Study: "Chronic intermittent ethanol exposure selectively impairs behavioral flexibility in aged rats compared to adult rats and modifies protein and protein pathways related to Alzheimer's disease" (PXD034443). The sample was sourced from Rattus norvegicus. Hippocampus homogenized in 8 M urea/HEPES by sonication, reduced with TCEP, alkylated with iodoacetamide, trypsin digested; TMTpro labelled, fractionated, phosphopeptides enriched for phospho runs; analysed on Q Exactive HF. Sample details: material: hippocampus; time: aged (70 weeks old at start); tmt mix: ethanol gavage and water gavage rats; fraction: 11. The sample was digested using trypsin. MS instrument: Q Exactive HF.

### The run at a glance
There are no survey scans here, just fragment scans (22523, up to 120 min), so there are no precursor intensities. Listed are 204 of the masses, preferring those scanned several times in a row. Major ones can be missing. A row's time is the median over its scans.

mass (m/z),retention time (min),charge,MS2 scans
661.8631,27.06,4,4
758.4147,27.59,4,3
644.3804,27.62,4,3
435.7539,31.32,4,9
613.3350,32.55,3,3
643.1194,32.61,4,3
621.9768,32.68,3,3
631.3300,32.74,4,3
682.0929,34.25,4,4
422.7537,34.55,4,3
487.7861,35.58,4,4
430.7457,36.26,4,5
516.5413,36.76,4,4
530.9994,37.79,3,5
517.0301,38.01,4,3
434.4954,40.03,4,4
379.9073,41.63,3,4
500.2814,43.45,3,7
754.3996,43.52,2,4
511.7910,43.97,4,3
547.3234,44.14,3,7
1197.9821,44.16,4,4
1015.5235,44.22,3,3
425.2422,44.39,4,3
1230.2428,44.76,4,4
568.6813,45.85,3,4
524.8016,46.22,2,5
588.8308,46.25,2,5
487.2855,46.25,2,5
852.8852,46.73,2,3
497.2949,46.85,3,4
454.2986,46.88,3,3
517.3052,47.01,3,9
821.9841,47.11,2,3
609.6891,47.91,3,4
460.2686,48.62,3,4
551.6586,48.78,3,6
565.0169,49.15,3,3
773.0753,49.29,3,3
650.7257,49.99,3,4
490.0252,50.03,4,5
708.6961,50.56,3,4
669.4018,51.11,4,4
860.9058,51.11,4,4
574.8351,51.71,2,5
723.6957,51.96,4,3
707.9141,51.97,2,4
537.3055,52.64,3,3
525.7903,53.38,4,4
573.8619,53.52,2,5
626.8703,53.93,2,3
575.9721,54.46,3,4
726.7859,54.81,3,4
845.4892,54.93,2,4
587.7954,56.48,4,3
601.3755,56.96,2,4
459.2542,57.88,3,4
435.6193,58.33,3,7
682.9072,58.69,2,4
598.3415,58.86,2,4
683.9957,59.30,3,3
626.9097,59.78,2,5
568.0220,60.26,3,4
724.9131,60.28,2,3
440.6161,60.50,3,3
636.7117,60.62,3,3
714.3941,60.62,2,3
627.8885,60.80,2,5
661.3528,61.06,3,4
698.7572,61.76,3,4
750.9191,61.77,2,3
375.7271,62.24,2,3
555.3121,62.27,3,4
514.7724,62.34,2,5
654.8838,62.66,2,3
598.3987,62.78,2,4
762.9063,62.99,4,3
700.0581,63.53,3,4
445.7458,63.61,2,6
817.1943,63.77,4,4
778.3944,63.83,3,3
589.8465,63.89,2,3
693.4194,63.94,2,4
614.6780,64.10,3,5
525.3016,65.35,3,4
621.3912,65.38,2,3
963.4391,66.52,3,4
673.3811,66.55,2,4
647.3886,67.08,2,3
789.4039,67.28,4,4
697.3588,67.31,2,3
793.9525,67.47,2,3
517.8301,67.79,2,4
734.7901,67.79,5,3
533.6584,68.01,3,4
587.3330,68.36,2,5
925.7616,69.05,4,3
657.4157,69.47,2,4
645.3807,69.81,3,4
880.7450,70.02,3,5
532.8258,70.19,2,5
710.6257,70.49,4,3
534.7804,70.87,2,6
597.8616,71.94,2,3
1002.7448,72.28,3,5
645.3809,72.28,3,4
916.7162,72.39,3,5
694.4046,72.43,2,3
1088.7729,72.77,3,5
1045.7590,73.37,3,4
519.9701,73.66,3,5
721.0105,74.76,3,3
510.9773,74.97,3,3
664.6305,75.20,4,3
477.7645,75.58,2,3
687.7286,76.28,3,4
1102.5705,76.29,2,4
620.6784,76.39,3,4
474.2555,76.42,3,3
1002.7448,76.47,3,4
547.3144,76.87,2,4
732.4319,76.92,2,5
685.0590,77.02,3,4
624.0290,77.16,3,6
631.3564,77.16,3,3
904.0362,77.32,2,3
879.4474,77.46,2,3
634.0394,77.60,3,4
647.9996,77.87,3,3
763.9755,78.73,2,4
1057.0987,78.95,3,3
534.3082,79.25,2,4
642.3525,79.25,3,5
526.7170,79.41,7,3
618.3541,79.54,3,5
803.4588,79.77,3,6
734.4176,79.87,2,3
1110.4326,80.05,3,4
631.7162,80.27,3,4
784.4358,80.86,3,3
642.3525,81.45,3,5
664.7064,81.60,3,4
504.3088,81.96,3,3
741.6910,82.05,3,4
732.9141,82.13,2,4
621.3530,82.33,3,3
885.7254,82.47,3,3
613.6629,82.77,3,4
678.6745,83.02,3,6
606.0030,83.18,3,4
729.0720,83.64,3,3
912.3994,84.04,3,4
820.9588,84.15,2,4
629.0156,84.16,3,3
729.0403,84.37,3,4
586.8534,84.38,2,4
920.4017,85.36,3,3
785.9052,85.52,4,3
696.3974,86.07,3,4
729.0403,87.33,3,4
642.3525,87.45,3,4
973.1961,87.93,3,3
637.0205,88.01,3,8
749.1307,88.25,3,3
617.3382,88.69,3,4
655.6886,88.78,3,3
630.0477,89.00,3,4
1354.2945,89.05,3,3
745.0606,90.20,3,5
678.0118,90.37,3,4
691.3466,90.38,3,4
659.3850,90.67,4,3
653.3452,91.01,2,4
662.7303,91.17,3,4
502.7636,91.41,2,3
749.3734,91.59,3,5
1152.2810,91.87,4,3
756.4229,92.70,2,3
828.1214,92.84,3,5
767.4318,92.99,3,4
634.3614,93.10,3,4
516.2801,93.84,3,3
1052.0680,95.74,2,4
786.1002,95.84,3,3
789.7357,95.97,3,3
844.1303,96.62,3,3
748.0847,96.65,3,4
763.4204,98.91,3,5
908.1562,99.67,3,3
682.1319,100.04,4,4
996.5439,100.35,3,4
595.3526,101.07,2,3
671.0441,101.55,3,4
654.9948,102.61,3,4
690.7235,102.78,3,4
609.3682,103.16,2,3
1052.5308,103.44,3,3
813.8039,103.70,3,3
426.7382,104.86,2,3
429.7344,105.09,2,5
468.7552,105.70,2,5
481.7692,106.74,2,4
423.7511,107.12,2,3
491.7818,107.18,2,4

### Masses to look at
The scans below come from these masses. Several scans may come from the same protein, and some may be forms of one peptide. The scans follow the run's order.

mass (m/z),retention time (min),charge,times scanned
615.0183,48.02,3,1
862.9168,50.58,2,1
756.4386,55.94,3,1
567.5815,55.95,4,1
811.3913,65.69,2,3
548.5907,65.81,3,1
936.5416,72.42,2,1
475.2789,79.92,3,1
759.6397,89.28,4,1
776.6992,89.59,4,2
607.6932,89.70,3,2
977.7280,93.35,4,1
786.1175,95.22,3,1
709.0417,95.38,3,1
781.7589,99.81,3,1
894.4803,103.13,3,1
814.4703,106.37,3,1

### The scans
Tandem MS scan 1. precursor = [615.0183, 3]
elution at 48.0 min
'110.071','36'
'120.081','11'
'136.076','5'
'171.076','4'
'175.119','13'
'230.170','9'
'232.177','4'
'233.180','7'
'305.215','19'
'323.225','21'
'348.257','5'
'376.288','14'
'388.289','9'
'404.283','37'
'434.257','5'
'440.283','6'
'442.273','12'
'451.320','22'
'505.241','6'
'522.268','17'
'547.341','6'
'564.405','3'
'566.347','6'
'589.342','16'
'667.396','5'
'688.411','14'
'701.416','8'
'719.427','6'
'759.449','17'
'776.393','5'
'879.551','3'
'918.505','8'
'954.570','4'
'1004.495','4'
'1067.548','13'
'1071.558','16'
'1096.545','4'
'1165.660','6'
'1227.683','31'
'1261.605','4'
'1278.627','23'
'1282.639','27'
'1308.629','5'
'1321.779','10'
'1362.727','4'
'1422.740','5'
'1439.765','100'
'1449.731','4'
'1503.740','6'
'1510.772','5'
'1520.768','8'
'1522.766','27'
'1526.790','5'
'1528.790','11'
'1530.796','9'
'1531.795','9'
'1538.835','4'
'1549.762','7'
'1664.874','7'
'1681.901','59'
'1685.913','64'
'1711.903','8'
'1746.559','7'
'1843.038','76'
Top candidate: (tmtpro)-VPDC(cam)IK(tmtpro)PSYR, 99%
Assignments:
136.076 → immonium Y
175.119 → y1
305.215 → cleaved tag
376.288 → a1
404.283 → b1
505.241 → y4-NH3
522.268 → y4
776.393 → b4
918.505 → int. PDC(cam)IK(tmtpro)
954.570 → y5
1227.683 → y7
1321.779 → b6
1422.740 → y9-NH3
1439.765 → y9
1843.038 → parent

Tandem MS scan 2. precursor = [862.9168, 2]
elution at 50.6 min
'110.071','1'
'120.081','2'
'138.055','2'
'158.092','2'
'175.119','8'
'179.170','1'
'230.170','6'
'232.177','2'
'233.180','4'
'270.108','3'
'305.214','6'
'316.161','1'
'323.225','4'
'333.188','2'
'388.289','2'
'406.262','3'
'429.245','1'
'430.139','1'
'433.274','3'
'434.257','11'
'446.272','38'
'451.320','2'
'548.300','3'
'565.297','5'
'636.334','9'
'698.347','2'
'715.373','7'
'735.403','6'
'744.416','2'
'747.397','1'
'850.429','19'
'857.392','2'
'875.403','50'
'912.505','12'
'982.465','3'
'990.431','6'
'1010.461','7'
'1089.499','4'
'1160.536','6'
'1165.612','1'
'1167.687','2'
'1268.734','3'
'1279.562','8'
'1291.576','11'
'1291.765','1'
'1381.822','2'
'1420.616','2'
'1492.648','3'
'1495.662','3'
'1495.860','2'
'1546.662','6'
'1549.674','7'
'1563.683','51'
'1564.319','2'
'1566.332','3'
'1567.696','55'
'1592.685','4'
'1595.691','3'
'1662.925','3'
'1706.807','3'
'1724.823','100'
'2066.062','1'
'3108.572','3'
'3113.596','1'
Top candidate: (tmtpro)-EMAVDC(cam)PGDLGTR, 99%
Assignments:
158.092 → y1-NH3
175.119 → y1
270.108 → int. PGD
305.214 → cleaved tag
316.161 → y3-NH3
333.188 → y3
406.262 → a1
429.245 → y4-NH3
430.139 → int. DC(cam)PG
434.257 → b1
446.272 → y4
565.297 → b2
636.334 → b3
698.347 → y7-NH3
715.373 → y7
735.403 → b4
850.429 → b5
857.392 → y8-H2O
875.403 → y8
982.465 → a6
990.431 → y9
1010.461 → b6
1089.499 → y10
1160.536 → y11
1279.562 → b9
1291.576 → y12
1724.823 → parent

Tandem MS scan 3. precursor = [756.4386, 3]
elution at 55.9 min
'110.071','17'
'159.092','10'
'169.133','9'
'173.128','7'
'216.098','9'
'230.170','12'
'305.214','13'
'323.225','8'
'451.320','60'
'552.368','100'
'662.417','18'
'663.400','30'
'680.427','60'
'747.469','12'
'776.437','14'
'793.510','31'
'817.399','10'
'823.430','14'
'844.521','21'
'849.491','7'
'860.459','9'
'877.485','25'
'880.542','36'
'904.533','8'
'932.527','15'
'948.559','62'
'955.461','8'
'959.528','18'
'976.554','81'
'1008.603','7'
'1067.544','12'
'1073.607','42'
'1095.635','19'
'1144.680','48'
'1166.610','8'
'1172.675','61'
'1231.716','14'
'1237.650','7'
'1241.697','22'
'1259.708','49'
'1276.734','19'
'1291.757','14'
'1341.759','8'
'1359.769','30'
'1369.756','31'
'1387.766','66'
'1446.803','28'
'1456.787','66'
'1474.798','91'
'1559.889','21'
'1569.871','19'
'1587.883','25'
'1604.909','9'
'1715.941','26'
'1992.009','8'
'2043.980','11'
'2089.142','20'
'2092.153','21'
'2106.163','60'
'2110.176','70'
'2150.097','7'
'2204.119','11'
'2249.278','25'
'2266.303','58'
Top candidate: (tmtpro)-RWETVPVSQSLQTK(tmtpro), 99%
Assignments:
159.092 → immonium W
216.098 → int. SQ
305.214 → cleaved tag
451.320 → y1
552.368 → y2
662.417 → y3-H2O
663.400 → y3-NH3
680.427 → y3
776.437 → b3
793.510 → y4
849.491 → a4
860.459 → b4-NH3
877.485 → b4
880.542 → y5
948.559 → a5
959.528 → b5-NH3
976.554 → b5
1008.603 → y6
1073.607 → b6
1095.635 → y7
1144.680 → a7
1172.675 → b7
1231.716 → a8
1241.697 → b8-H2O
1259.708 → b8
1291.757 → y9
1359.769 → a9
1369.756 → b9-H2O
1387.766 → b9
1446.803 → a10
1456.787 → b10-H2O
1474.798 → b10
1559.889 → a11
1569.871 → b11-H2O
1587.883 → b11
1715.941 → b12

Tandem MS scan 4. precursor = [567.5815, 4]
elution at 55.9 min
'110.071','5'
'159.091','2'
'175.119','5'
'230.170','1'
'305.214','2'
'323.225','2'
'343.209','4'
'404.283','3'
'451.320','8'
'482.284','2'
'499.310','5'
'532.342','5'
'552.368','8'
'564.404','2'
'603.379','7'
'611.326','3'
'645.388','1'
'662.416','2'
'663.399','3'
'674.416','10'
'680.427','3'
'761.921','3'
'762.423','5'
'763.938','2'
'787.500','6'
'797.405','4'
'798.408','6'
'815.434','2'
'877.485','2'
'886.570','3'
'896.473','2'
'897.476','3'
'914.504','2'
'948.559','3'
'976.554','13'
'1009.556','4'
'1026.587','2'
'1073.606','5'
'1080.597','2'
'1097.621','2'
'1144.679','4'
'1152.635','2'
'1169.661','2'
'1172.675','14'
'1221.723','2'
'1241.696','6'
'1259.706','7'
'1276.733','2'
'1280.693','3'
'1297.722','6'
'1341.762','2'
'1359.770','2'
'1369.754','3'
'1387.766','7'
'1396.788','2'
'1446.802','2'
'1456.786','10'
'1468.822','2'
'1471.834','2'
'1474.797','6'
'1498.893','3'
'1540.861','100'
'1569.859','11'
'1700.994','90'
The same neutral mass as scan 3, at another charge and at about the same time. Shared peaks include that scan's b6, b7, b8, b9, b10, y1, y2 and y3.
Top candidate: (tmtpro)-RWETVPVSQSLQTK(tmtpro), 99%
Assignments:
159.091 → immonium W
305.214 → cleaved tag
451.320 → y1
552.368 → y2
662.416 → y3-H2O
663.399 → y3-NH3
680.427 → y3
877.485 → b4
948.559 → a5
976.554 → b5
1073.606 → b6
1144.679 → a7
1172.675 → b7
1241.696 → b8-H2O
1259.706 → b8
1359.770 → a9
1369.754 → b9-H2O
1387.766 → b9
1446.802 → a10
1456.786 → b10-H2O
1474.797 → b10
1569.859 → b11-H2O

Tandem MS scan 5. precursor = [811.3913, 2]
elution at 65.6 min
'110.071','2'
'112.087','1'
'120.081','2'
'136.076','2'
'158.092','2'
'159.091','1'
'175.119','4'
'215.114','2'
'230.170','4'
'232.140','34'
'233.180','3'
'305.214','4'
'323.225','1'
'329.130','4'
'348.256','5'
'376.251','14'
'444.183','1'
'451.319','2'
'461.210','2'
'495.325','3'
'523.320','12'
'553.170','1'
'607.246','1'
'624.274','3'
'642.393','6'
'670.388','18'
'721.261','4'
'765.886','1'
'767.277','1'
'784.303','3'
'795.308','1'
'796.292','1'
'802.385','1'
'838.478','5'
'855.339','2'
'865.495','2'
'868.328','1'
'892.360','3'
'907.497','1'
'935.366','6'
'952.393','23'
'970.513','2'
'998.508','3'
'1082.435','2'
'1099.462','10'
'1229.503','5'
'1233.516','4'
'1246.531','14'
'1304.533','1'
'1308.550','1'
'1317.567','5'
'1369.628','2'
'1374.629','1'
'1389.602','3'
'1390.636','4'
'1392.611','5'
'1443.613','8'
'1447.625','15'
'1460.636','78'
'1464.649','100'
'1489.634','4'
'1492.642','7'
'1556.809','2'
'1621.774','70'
Top candidate: (tmtpro)-AFFPAC(cam)YGGDGR, 99%
Assignments:
112.087 → immonium R-NH3
120.081 → immonium F
136.076 → immonium Y
158.092 → y1-NH3
175.119 → y1
215.114 → y2-NH3
232.140 → y2
305.214 → cleaved tag
329.130 → int. PAC(cam)
348.256 → a1
376.251 → b1
444.183 → y5-NH3
461.210 → y5
495.325 → a2
523.320 → b2
607.246 → y6-NH3
624.274 → y6
642.393 → a3
670.388 → b3
767.277 → y7-NH3
784.303 → y7
802.385 → parent-H2O^2
838.478 → b5
855.339 → y8
935.366 → y9-NH3
952.393 → y9
970.513 → a6
998.508 → b6
1082.435 → y10-NH3
1099.462 → y10
1229.503 → y11-NH3
1246.531 → y11
1390.636 → b10
1621.774 → parent

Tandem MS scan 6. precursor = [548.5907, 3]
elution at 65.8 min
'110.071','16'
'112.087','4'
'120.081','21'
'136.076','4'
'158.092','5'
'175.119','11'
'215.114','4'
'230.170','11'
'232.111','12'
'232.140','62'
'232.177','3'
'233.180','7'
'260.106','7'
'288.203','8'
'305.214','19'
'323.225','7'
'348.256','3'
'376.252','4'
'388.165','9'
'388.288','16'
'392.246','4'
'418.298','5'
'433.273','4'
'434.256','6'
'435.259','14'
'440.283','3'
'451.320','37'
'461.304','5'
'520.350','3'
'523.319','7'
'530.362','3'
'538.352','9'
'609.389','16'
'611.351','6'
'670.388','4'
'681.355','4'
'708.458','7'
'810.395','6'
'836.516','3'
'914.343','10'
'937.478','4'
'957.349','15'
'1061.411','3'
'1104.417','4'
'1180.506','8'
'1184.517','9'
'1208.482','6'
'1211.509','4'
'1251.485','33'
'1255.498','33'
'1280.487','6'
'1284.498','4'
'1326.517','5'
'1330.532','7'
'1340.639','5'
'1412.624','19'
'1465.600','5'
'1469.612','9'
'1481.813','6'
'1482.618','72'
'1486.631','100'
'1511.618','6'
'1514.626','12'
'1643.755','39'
Top candidate: (tmtpro)-AFFPAC(cam)YGGDGR with a sodium ion in place of a proton (+21.982 Da); the site is not settled, 40%
Assignments:
112.087 → immonium R-NH3
120.081 → immonium F
136.076 → immonium Y
158.092 → y1-NH3
175.119 → y1
215.114 → y2-NH3
232.140 → y2
305.214 → cleaved tag
348.256 → a1
376.252 → b1
523.319 → b2
670.388 → b3
957.349 → y9-NH3
1104.417 → y10-NH3
1251.485 → y11-NH3
1412.624 → b10
1643.755 → parent

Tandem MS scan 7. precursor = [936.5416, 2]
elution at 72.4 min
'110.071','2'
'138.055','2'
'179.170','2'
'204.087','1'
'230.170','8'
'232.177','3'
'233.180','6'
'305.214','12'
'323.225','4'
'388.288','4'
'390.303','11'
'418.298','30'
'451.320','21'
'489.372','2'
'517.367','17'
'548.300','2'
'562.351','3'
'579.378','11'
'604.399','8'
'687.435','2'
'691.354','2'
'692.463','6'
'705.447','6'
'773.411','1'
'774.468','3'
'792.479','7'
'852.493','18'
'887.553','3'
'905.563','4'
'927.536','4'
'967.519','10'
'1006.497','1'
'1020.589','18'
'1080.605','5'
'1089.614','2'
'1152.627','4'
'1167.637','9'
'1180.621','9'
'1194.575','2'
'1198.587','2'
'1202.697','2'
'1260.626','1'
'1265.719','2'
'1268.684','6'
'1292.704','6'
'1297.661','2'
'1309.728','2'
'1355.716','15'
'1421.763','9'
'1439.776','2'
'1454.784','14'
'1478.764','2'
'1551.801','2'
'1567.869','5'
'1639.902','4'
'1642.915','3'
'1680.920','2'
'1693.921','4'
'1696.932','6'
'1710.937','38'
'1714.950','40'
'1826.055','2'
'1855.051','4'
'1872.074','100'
Top candidate: (tmtpro)-IVSTSLDC(cam)LQK(tmtpro), 99%
Assignments:
305.214 → cleaved tag
390.303 → a1
418.298 → b1
451.320 → y1
489.372 → a2
517.367 → b2
562.351 → y2-NH3
579.378 → y2
604.399 → b3
687.435 → b4-H2O
692.463 → y3
705.447 → b4
774.468 → b5-H2O
792.479 → b5
852.493 → y4
887.553 → b6-H2O
905.563 → b6
927.536 → parent-H2O^2
967.519 → y5
1020.589 → b7
1080.605 → y6
1152.627 → a8
1167.637 → y7
1180.621 → b8
1268.684 → y8
1355.716 → y9
1421.763 → b10
1454.784 → y10
1872.074 → parent

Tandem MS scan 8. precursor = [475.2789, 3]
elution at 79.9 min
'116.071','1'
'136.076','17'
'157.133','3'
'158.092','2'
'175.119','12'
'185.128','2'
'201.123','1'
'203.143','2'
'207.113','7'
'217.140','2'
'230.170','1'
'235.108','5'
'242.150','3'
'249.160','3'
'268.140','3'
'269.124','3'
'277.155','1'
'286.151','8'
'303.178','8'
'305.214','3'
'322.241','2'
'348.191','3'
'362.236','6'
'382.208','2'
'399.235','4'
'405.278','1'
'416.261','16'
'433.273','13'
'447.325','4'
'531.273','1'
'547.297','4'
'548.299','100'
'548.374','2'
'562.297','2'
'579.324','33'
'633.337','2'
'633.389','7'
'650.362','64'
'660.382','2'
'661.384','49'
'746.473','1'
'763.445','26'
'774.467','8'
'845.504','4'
Top candidate: (tmtpro)-QDLLAYLQR, 99%
Assignments:
136.076 → immonium Y
157.133 → int. LA-CO
158.092 → y1-NH3
175.119 → y1
185.128 → int. LA
207.113 → int. AY-CO
235.108 → int. AY
242.150 → int. LQ
249.160 → int. YL-CO
277.155 → int. YL
286.151 → y2-NH3
303.178 → y2
305.214 → cleaved tag
348.191 → int. LAY
399.235 → y3-NH3
405.278 → a1
416.261 → y3
433.273 → b1
531.273 → b2-NH3
548.299 → b2
562.297 → y4-NH3
579.324 → y4
633.337 → y5-NH3
633.389 → a3
650.362 → y5
661.384 → b3
746.473 → a4
763.445 → y6
774.467 → b4
845.504 → b5

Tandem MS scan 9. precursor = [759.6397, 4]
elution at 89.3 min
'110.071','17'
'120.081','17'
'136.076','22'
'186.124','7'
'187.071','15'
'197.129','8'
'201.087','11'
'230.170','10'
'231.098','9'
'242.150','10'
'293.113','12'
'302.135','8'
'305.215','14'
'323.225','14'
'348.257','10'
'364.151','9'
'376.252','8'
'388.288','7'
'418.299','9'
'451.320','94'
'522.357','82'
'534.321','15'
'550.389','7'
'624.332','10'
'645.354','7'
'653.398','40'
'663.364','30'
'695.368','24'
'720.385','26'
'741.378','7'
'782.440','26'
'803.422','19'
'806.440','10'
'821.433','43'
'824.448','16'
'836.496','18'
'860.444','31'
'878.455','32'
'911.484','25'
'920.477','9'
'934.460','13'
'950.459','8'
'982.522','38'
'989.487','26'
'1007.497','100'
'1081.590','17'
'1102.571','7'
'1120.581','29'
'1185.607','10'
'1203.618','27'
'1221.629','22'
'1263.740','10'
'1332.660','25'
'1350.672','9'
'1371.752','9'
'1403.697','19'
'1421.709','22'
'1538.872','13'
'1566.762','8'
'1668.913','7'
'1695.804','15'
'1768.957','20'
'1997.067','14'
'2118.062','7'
Top candidate: (tmtpro)-AGTEGTGELTEAYELQVAEEMAK(tmtpro), 99%
Assignments:
136.076 → immonium Y
187.071 → int. EG
201.087 → int. EA
231.098 → int. TE
242.150 → int. LQ
293.113 → int. YE
302.135 → int. TEA
305.215 → cleaved tag
348.257 → a1
364.151 → int. EAY
376.252 → b1
451.320 → y1
522.357 → y2
534.321 → b3
645.354 → b4-H2O
653.398 → y3
663.364 → b4
720.385 → b5
782.440 → y4
803.422 → b6-H2O
821.433 → b6
860.444 → b7-H2O
878.455 → b7
911.484 → y5
982.522 → y6
989.487 → b8-H2O
1007.497 → b8
1081.590 → y7
1102.571 → b9-H2O
1120.581 → b9
1203.618 → b10-H2O
1221.629 → b10
1332.660 → b11-H2O
1350.672 → b11
1403.697 → b12-H2O
1421.709 → b12
1566.762 → b13-H2O
1695.804 → b14-H2O

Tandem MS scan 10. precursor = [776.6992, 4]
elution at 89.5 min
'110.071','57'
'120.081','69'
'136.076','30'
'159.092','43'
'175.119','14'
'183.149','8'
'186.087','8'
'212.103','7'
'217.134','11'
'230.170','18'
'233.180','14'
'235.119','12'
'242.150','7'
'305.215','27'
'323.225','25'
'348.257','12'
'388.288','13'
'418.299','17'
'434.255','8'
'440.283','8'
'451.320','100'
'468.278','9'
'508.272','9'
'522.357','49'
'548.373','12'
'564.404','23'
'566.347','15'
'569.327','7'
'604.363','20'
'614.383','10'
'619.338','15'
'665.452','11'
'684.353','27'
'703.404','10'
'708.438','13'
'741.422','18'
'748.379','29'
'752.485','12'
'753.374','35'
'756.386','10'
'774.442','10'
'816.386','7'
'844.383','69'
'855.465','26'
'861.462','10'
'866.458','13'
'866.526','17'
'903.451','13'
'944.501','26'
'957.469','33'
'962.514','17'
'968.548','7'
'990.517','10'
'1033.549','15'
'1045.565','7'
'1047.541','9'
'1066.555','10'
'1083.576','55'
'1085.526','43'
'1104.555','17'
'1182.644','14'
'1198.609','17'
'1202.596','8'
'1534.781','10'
Top candidate: (tmtpro)-EGQELTALLNAPHIQALLLAHDK(tmtpro), 90%
Assignments:
110.071 → immonium H
305.215 → cleaved tag
434.255 → b1
451.320 → y1
566.347 → y2
619.338 → b3
703.404 → y3
748.379 → b4
774.442 → y4
861.462 → b5
944.501 → b6-H2O
962.514 → b6
1033.549 → b7

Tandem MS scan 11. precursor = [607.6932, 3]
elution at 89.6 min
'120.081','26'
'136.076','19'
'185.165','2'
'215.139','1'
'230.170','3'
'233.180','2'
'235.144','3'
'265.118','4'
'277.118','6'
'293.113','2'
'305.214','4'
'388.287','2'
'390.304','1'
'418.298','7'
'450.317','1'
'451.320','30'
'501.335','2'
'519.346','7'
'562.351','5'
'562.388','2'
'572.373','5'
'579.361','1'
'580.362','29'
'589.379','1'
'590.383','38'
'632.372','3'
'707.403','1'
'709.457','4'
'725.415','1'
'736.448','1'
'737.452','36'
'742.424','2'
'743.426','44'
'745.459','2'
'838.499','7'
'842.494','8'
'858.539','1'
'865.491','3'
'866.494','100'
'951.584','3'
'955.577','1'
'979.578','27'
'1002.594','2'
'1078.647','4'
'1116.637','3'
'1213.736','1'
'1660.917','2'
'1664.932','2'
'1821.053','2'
Top candidate: (tmtpro)-LTAFELVYEK(tmtpro), 99%
Assignments:
120.081 → immonium F
136.076 → immonium Y
265.118 → int. YE-CO
277.118 → int. FE
293.113 → int. YE
305.214 → cleaved tag
390.304 → a1
418.298 → b1
451.320 → y1
501.335 → b2-H2O
519.346 → b2
562.351 → y2-H2O
562.388 → a3
572.373 → b3-H2O
580.362 → y2
590.383 → b3
709.457 → a4
725.415 → y3-H2O
737.452 → b4
743.426 → y3
838.499 → a5
842.494 → y4
866.494 → b5
951.584 → a6
955.577 → y5
979.578 → b6
1078.647 → b7
1821.053 → parent

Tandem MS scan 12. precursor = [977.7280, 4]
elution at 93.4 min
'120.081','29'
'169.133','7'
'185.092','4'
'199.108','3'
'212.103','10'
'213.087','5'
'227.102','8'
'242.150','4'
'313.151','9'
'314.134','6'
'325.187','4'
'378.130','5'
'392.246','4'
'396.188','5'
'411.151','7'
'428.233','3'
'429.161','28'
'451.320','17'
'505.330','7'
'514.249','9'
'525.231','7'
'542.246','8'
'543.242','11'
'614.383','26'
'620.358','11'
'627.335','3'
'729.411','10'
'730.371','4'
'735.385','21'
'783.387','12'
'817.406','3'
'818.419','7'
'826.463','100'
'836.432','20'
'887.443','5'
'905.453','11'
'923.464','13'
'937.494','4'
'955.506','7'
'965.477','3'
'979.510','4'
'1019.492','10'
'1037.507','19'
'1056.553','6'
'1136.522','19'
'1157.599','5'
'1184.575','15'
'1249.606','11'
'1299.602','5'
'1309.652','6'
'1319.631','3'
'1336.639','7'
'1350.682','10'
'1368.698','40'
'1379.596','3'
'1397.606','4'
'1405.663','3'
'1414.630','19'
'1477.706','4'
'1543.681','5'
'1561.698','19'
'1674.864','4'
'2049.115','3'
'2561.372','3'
Top candidate: (tmtpro)-SIDDTSNFDDFPESDILQPVPNTTEPDYK(tmtpro), 99%
Assignments:
120.081 → immonium F
185.092 → int. PD-CO
199.108 → int. PE-CO
212.103 → int. PN
213.087 → int. PD
227.102 → int. PE
242.150 → int. LQ
313.151 → int. PNT
314.134 → int. PES
325.187 → int. QPV
378.130 → int. FDD
392.246 → b1
429.161 → int. PESD
451.320 → y1
505.330 → b2
542.246 → int. PESDI
543.242 → int. PNTTE
614.383 → y2
620.358 → b3
729.411 → y3
735.385 → b4
818.419 → b5-H2O
826.463 → y4
836.432 → b5
905.453 → b6-H2O
923.464 → b6
937.494 → y5-H2O
955.506 → y5
1019.492 → b7-H2O
1037.507 → b7
1056.553 → y6
1157.599 → y7
1184.575 → b8
1299.602 → b9
1350.682 → y9-H2O
1368.698 → y9
1397.606 → b10-NH3
1414.630 → b10
1543.681 → b11-H2O
1561.698 → b11
1674.864 → y12-H2O

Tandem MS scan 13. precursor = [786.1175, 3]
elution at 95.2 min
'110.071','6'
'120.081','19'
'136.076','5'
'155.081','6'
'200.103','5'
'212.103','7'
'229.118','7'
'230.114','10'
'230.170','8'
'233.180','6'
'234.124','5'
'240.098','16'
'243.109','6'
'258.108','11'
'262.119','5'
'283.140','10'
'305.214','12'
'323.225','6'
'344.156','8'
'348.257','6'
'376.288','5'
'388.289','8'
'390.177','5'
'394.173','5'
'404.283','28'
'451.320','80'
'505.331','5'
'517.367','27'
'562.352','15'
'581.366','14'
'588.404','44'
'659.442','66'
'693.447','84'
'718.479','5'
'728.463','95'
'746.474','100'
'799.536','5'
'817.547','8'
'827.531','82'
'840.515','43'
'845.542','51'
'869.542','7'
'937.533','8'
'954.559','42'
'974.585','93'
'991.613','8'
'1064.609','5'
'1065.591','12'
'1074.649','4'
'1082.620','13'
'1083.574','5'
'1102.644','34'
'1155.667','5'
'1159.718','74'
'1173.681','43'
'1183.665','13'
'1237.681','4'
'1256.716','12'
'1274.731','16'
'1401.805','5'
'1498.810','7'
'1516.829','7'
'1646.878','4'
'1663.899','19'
Top candidate: (tmtpro)-VLAASVEQATQNFLEK(tmtpro), 99%
Assignments:
120.081 → immonium F
200.103 → int. QA
212.103 → int. TQ-H2O
229.118 → int. VE
230.114 → int. TQ
234.124 → int. NF-CO
240.098 → int. EQ-H2O
243.109 → int. QN
258.108 → int. EQ
262.119 → int. NF
305.214 → cleaved tag
344.156 → int. TQN
376.288 → a1
390.177 → int. QNF
404.283 → b1
451.320 → y1
517.367 → b2
562.352 → y2-H2O
588.404 → b3
659.442 → b4
693.447 → y3
718.479 → a5
728.463 → b5-H2O
746.474 → b5
817.547 → a6
827.531 → b6-H2O
840.515 → y4
845.542 → b6
937.533 → y5-NH3
954.559 → y5
974.585 → b7
1064.609 → y6-H2O
1065.591 → y6-NH3
1074.649 → a8
1082.620 → y6
1102.644 → b8
1155.667 → b9-H2O
1173.681 → b9
1183.665 → y7
1237.681 → y8-NH3
1256.716 → b10-H2O
1274.731 → b10
1498.810 → b12-H2O
1516.829 → b12
1646.878 → b13-NH3
1663.899 → b13

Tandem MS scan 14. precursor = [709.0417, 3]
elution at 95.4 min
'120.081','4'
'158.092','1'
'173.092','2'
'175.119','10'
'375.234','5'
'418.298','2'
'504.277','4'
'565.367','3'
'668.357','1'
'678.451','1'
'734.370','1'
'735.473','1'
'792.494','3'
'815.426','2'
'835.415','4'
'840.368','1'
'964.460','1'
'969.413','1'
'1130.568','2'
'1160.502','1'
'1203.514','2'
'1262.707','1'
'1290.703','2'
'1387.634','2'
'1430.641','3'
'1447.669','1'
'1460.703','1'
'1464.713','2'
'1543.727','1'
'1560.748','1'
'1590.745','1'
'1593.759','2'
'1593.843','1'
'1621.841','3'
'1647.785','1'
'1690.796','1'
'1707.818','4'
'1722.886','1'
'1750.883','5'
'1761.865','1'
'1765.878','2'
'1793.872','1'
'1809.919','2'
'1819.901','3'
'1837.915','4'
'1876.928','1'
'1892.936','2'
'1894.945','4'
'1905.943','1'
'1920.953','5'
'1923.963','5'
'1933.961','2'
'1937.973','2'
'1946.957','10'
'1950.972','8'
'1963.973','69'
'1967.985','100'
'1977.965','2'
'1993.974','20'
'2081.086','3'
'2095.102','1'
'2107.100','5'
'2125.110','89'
Top candidate: (tmtpro)-LFIGGLSFETTEESLR with a sodium ion in place of a proton (+21.982 Da); the site is not settled, 90%
Assignments:
120.081 → immonium F
158.092 → y1-NH3
175.119 → y1
375.234 → y3
418.298 → b1
504.277 → y4
565.367 → b2
678.451 → b3
734.370 → y6
735.473 → b4
792.494 → b5
835.415 → y7
969.413 → y8-NH3
1203.514 → y10-NH3
1262.707 → a9
1290.703 → b9
1430.641 → y13-NH3
1447.669 → y13
1543.727 → y14-NH3
1560.748 → y14
1593.843 → a12
1621.841 → b12
1690.796 → y15-NH3
1707.818 → y15
1722.886 → a13
1750.883 → b13
1809.919 → a14
1819.901 → b14-H2O
1837.915 → b14
2125.110 → parent

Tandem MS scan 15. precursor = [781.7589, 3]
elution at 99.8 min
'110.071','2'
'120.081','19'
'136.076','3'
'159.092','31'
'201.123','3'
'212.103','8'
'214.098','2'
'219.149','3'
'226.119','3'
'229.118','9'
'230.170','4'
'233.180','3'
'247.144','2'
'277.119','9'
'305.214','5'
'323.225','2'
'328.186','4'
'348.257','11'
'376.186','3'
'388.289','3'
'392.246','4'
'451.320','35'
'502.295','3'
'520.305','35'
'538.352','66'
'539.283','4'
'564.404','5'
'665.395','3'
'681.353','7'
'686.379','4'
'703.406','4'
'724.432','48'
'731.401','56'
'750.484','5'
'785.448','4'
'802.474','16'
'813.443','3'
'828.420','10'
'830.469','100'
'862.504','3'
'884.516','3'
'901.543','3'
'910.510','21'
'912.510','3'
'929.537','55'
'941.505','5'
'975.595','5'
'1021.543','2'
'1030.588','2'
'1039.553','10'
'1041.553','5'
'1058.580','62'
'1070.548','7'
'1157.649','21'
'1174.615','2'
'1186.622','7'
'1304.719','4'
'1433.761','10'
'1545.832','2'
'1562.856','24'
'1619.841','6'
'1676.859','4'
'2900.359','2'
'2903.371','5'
Top candidate: (tmtpro)-SQPNVVEVFEWWSK(tmtpro), 99%
Assignments:
120.081 → immonium F
159.092 → immonium W
201.123 → int. VE-CO
212.103 → int. PN
219.149 → int. VF-CO
226.119 → int. QP
229.118 → int. VE
247.144 → int. VF
277.119 → int. FE
305.214 → cleaved tag
328.186 → int. VVE
376.186 → int. EVF
392.246 → b1
451.320 → y1
502.295 → b2-H2O
520.305 → b2
538.352 → y2
539.283 → int. PNVVE
703.406 → a4
724.432 → y3
731.401 → b4
802.474 → a5
813.443 → b5-NH3
830.469 → b5
901.543 → a6
910.510 → y4
912.510 → b6-NH3
929.537 → b6
1021.543 → y5-H2O
1030.588 → a7
1039.553 → y5
1041.553 → b7-NH3
1058.580 → b7
1157.649 → b8
1186.622 → y6
1304.719 → b9
1433.761 → b10
1619.841 → b11

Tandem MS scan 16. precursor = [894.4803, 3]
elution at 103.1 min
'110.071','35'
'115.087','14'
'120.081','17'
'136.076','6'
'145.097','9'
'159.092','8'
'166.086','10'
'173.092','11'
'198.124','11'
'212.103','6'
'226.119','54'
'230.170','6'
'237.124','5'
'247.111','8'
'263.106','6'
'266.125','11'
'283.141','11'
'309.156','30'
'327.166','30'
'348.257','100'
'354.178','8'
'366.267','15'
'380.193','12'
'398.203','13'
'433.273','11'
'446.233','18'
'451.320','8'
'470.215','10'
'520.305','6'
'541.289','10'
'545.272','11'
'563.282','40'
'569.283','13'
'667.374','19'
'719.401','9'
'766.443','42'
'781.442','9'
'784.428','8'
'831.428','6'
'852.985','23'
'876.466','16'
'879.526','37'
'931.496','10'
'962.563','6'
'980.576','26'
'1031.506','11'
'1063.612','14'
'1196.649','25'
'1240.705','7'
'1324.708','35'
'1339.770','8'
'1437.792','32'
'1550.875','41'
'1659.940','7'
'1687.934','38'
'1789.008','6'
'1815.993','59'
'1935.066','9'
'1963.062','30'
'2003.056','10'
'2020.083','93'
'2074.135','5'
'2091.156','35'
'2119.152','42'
Top candidate: (tmtpro)-QSFVLTTDQIIHQFGVPQTAF, 99%
Assignments:
110.071 → immonium H
120.081 → immonium F
145.097 → int. TA-CO
166.086 → y1
173.092 → int. TA
198.124 → int. PQ-CO
226.119 → int. PQ
237.124 → y2
266.125 → int. HQ
309.156 → int. PQT-H2O
327.166 → int. PQT
398.203 → int. PQTA
433.273 → b1
470.215 → int. HQFG
520.305 → b2
545.272 → y5-H2O
563.282 → y5
667.374 → b3
766.443 → b4
879.526 → b5
962.563 → b6-H2O
980.576 → b6
1063.612 → b7-H2O
1196.649 → b8
1324.708 → b9
1437.792 → b10
1550.875 → b11
1659.940 → a12
1687.934 → b12
1815.993 → b13
1935.066 → a14
1963.062 → b14
2003.056 → b15-NH3
2020.083 → b15
2091.156 → a16
2119.152 → b16

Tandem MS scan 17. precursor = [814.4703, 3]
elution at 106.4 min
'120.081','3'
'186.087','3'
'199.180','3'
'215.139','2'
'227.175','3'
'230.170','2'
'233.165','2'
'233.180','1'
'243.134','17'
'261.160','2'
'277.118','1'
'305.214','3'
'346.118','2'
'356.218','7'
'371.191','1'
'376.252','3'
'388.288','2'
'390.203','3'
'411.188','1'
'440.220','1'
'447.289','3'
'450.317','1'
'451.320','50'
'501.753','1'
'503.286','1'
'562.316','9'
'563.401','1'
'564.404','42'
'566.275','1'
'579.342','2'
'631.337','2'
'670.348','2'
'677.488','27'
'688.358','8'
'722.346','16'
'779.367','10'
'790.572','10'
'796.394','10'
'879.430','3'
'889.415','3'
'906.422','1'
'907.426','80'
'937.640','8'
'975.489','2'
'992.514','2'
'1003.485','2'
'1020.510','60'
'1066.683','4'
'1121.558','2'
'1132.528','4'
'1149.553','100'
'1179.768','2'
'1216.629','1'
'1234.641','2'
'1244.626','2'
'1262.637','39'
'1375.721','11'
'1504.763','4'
Top candidate: (tmtpro)-AADC(cam)GQLEILEFLLLK(tmtpro), 99%
Assignments:
120.081 → immonium F
186.087 → int. GQ
199.180 → int. IL-CO
215.139 → int. LE-CO
227.175 → int. IL
233.165 → int. FL-CO
243.134 → int. LE
261.160 → int. FL
277.118 → int. EF
305.214 → cleaved tag
346.118 → int. C(cam)GQ
356.218 → int. LEI
371.191 → int. QLE
376.252 → b1
390.203 → int. LEF
447.289 → b2
451.320 → y1
503.286 → int. ILEF
562.316 → b3
564.404 → y2
677.488 → y3
722.346 → b4
779.367 → b5
790.572 → y4
879.430 → a6
889.415 → b6-H2O
907.426 → b6
937.640 → y5
992.514 → a7
1003.485 → b7-NH3
1020.510 → b7
1066.683 → y6
1121.558 → a8
1132.528 → b8-NH3
1149.553 → b8
1179.768 → y7
1234.641 → a9
1244.626 → b9-H2O
1262.637 → b9
1375.721 → b10
1504.763 → b11

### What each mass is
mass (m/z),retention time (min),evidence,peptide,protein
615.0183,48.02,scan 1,(tmtpro)-VPDC(cam)IK(tmtpro)PSYR,Ahi1
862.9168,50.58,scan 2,(tmtpro)-EMAVDC(cam)PGDLGTR,Pals1
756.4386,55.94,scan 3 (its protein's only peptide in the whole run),(tmtpro)-RWETVPVSQSLQTK(tmtpro),Vps36 (rests on one peptide)
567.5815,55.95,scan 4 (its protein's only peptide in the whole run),(tmtpro)-RWETVPVSQSLQTK(tmtpro),Vps36 (rests on one peptide)
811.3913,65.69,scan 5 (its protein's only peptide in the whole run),(tmtpro)-AFFPAC(cam)YGGDGR,Slc32a1 (rests on one peptide)
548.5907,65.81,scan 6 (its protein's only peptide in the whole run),(tmtpro)-AFFPAC(cam)YGGDGR + a sodium ion in place of a proton (+21.982 Da) (site open) (only a guess),"Slc32a1, if the peptide is right (rests on one peptide)"
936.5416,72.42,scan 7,(tmtpro)-IVSTSLDC(cam)LQK(tmtpro),Arfgef1
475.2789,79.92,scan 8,(tmtpro)-QDLLAYLQR,Ctnna2
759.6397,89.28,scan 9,(tmtpro)-AGTEGTGELTEAYELQVAEEMAK(tmtpro),Ahi1
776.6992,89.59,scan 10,(tmtpro)-EGQELTALLNAPHIQALLLAHDK(tmtpro),Pals1
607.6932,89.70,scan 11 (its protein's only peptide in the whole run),(tmtpro)-LTAFELVYEK(tmtpro),Mri1 (rests on one peptide)
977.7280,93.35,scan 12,(tmtpro)-SIDDTSNFDDFPESDILQPVPNTTEPDYK(tmtpro),Stk38l
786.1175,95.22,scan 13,(tmtpro)-VLAASVEQATQNFLEK(tmtpro),Ctnna2
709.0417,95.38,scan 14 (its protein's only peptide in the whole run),(tmtpro)-LFIGGLSFETTEESLR with a sodium ion in place of a proton (+21.982 Da) (unlocalised),Hnrnpa2b1 (rests on one peptide)
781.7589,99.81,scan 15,(tmtpro)-SQPNVVEVFEWWSK(tmtpro),Ahi1
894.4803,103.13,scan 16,(tmtpro)-QSFVLTTDQIIHQFGVPQTAF,Ahi1
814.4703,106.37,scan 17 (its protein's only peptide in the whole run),(tmtpro)-AADC(cam)GQLEILEFLLLK(tmtpro),Mtpn (rests on one peptide)

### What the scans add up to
- Scans 1, 9, 15 and 16: 4 peptides of Jouberin (Ahi1, Q6DTM3). These scans cover residues 33-55, 358-371, 390-399 and 870-890 of its 1047 residues.
- Scans 2 and 10: 2 peptides of Protein PALS1 (Pals1, B4F7E7). These scans cover residues 34-46 and 204-226 of its 675 residues.
- Scans 8 and 13: 2 peptides of Catenin alpha-2 (Ctnna2, A0ABK0LFY4). These scans cover residues 72-87 and 786-794 of its 966 residues.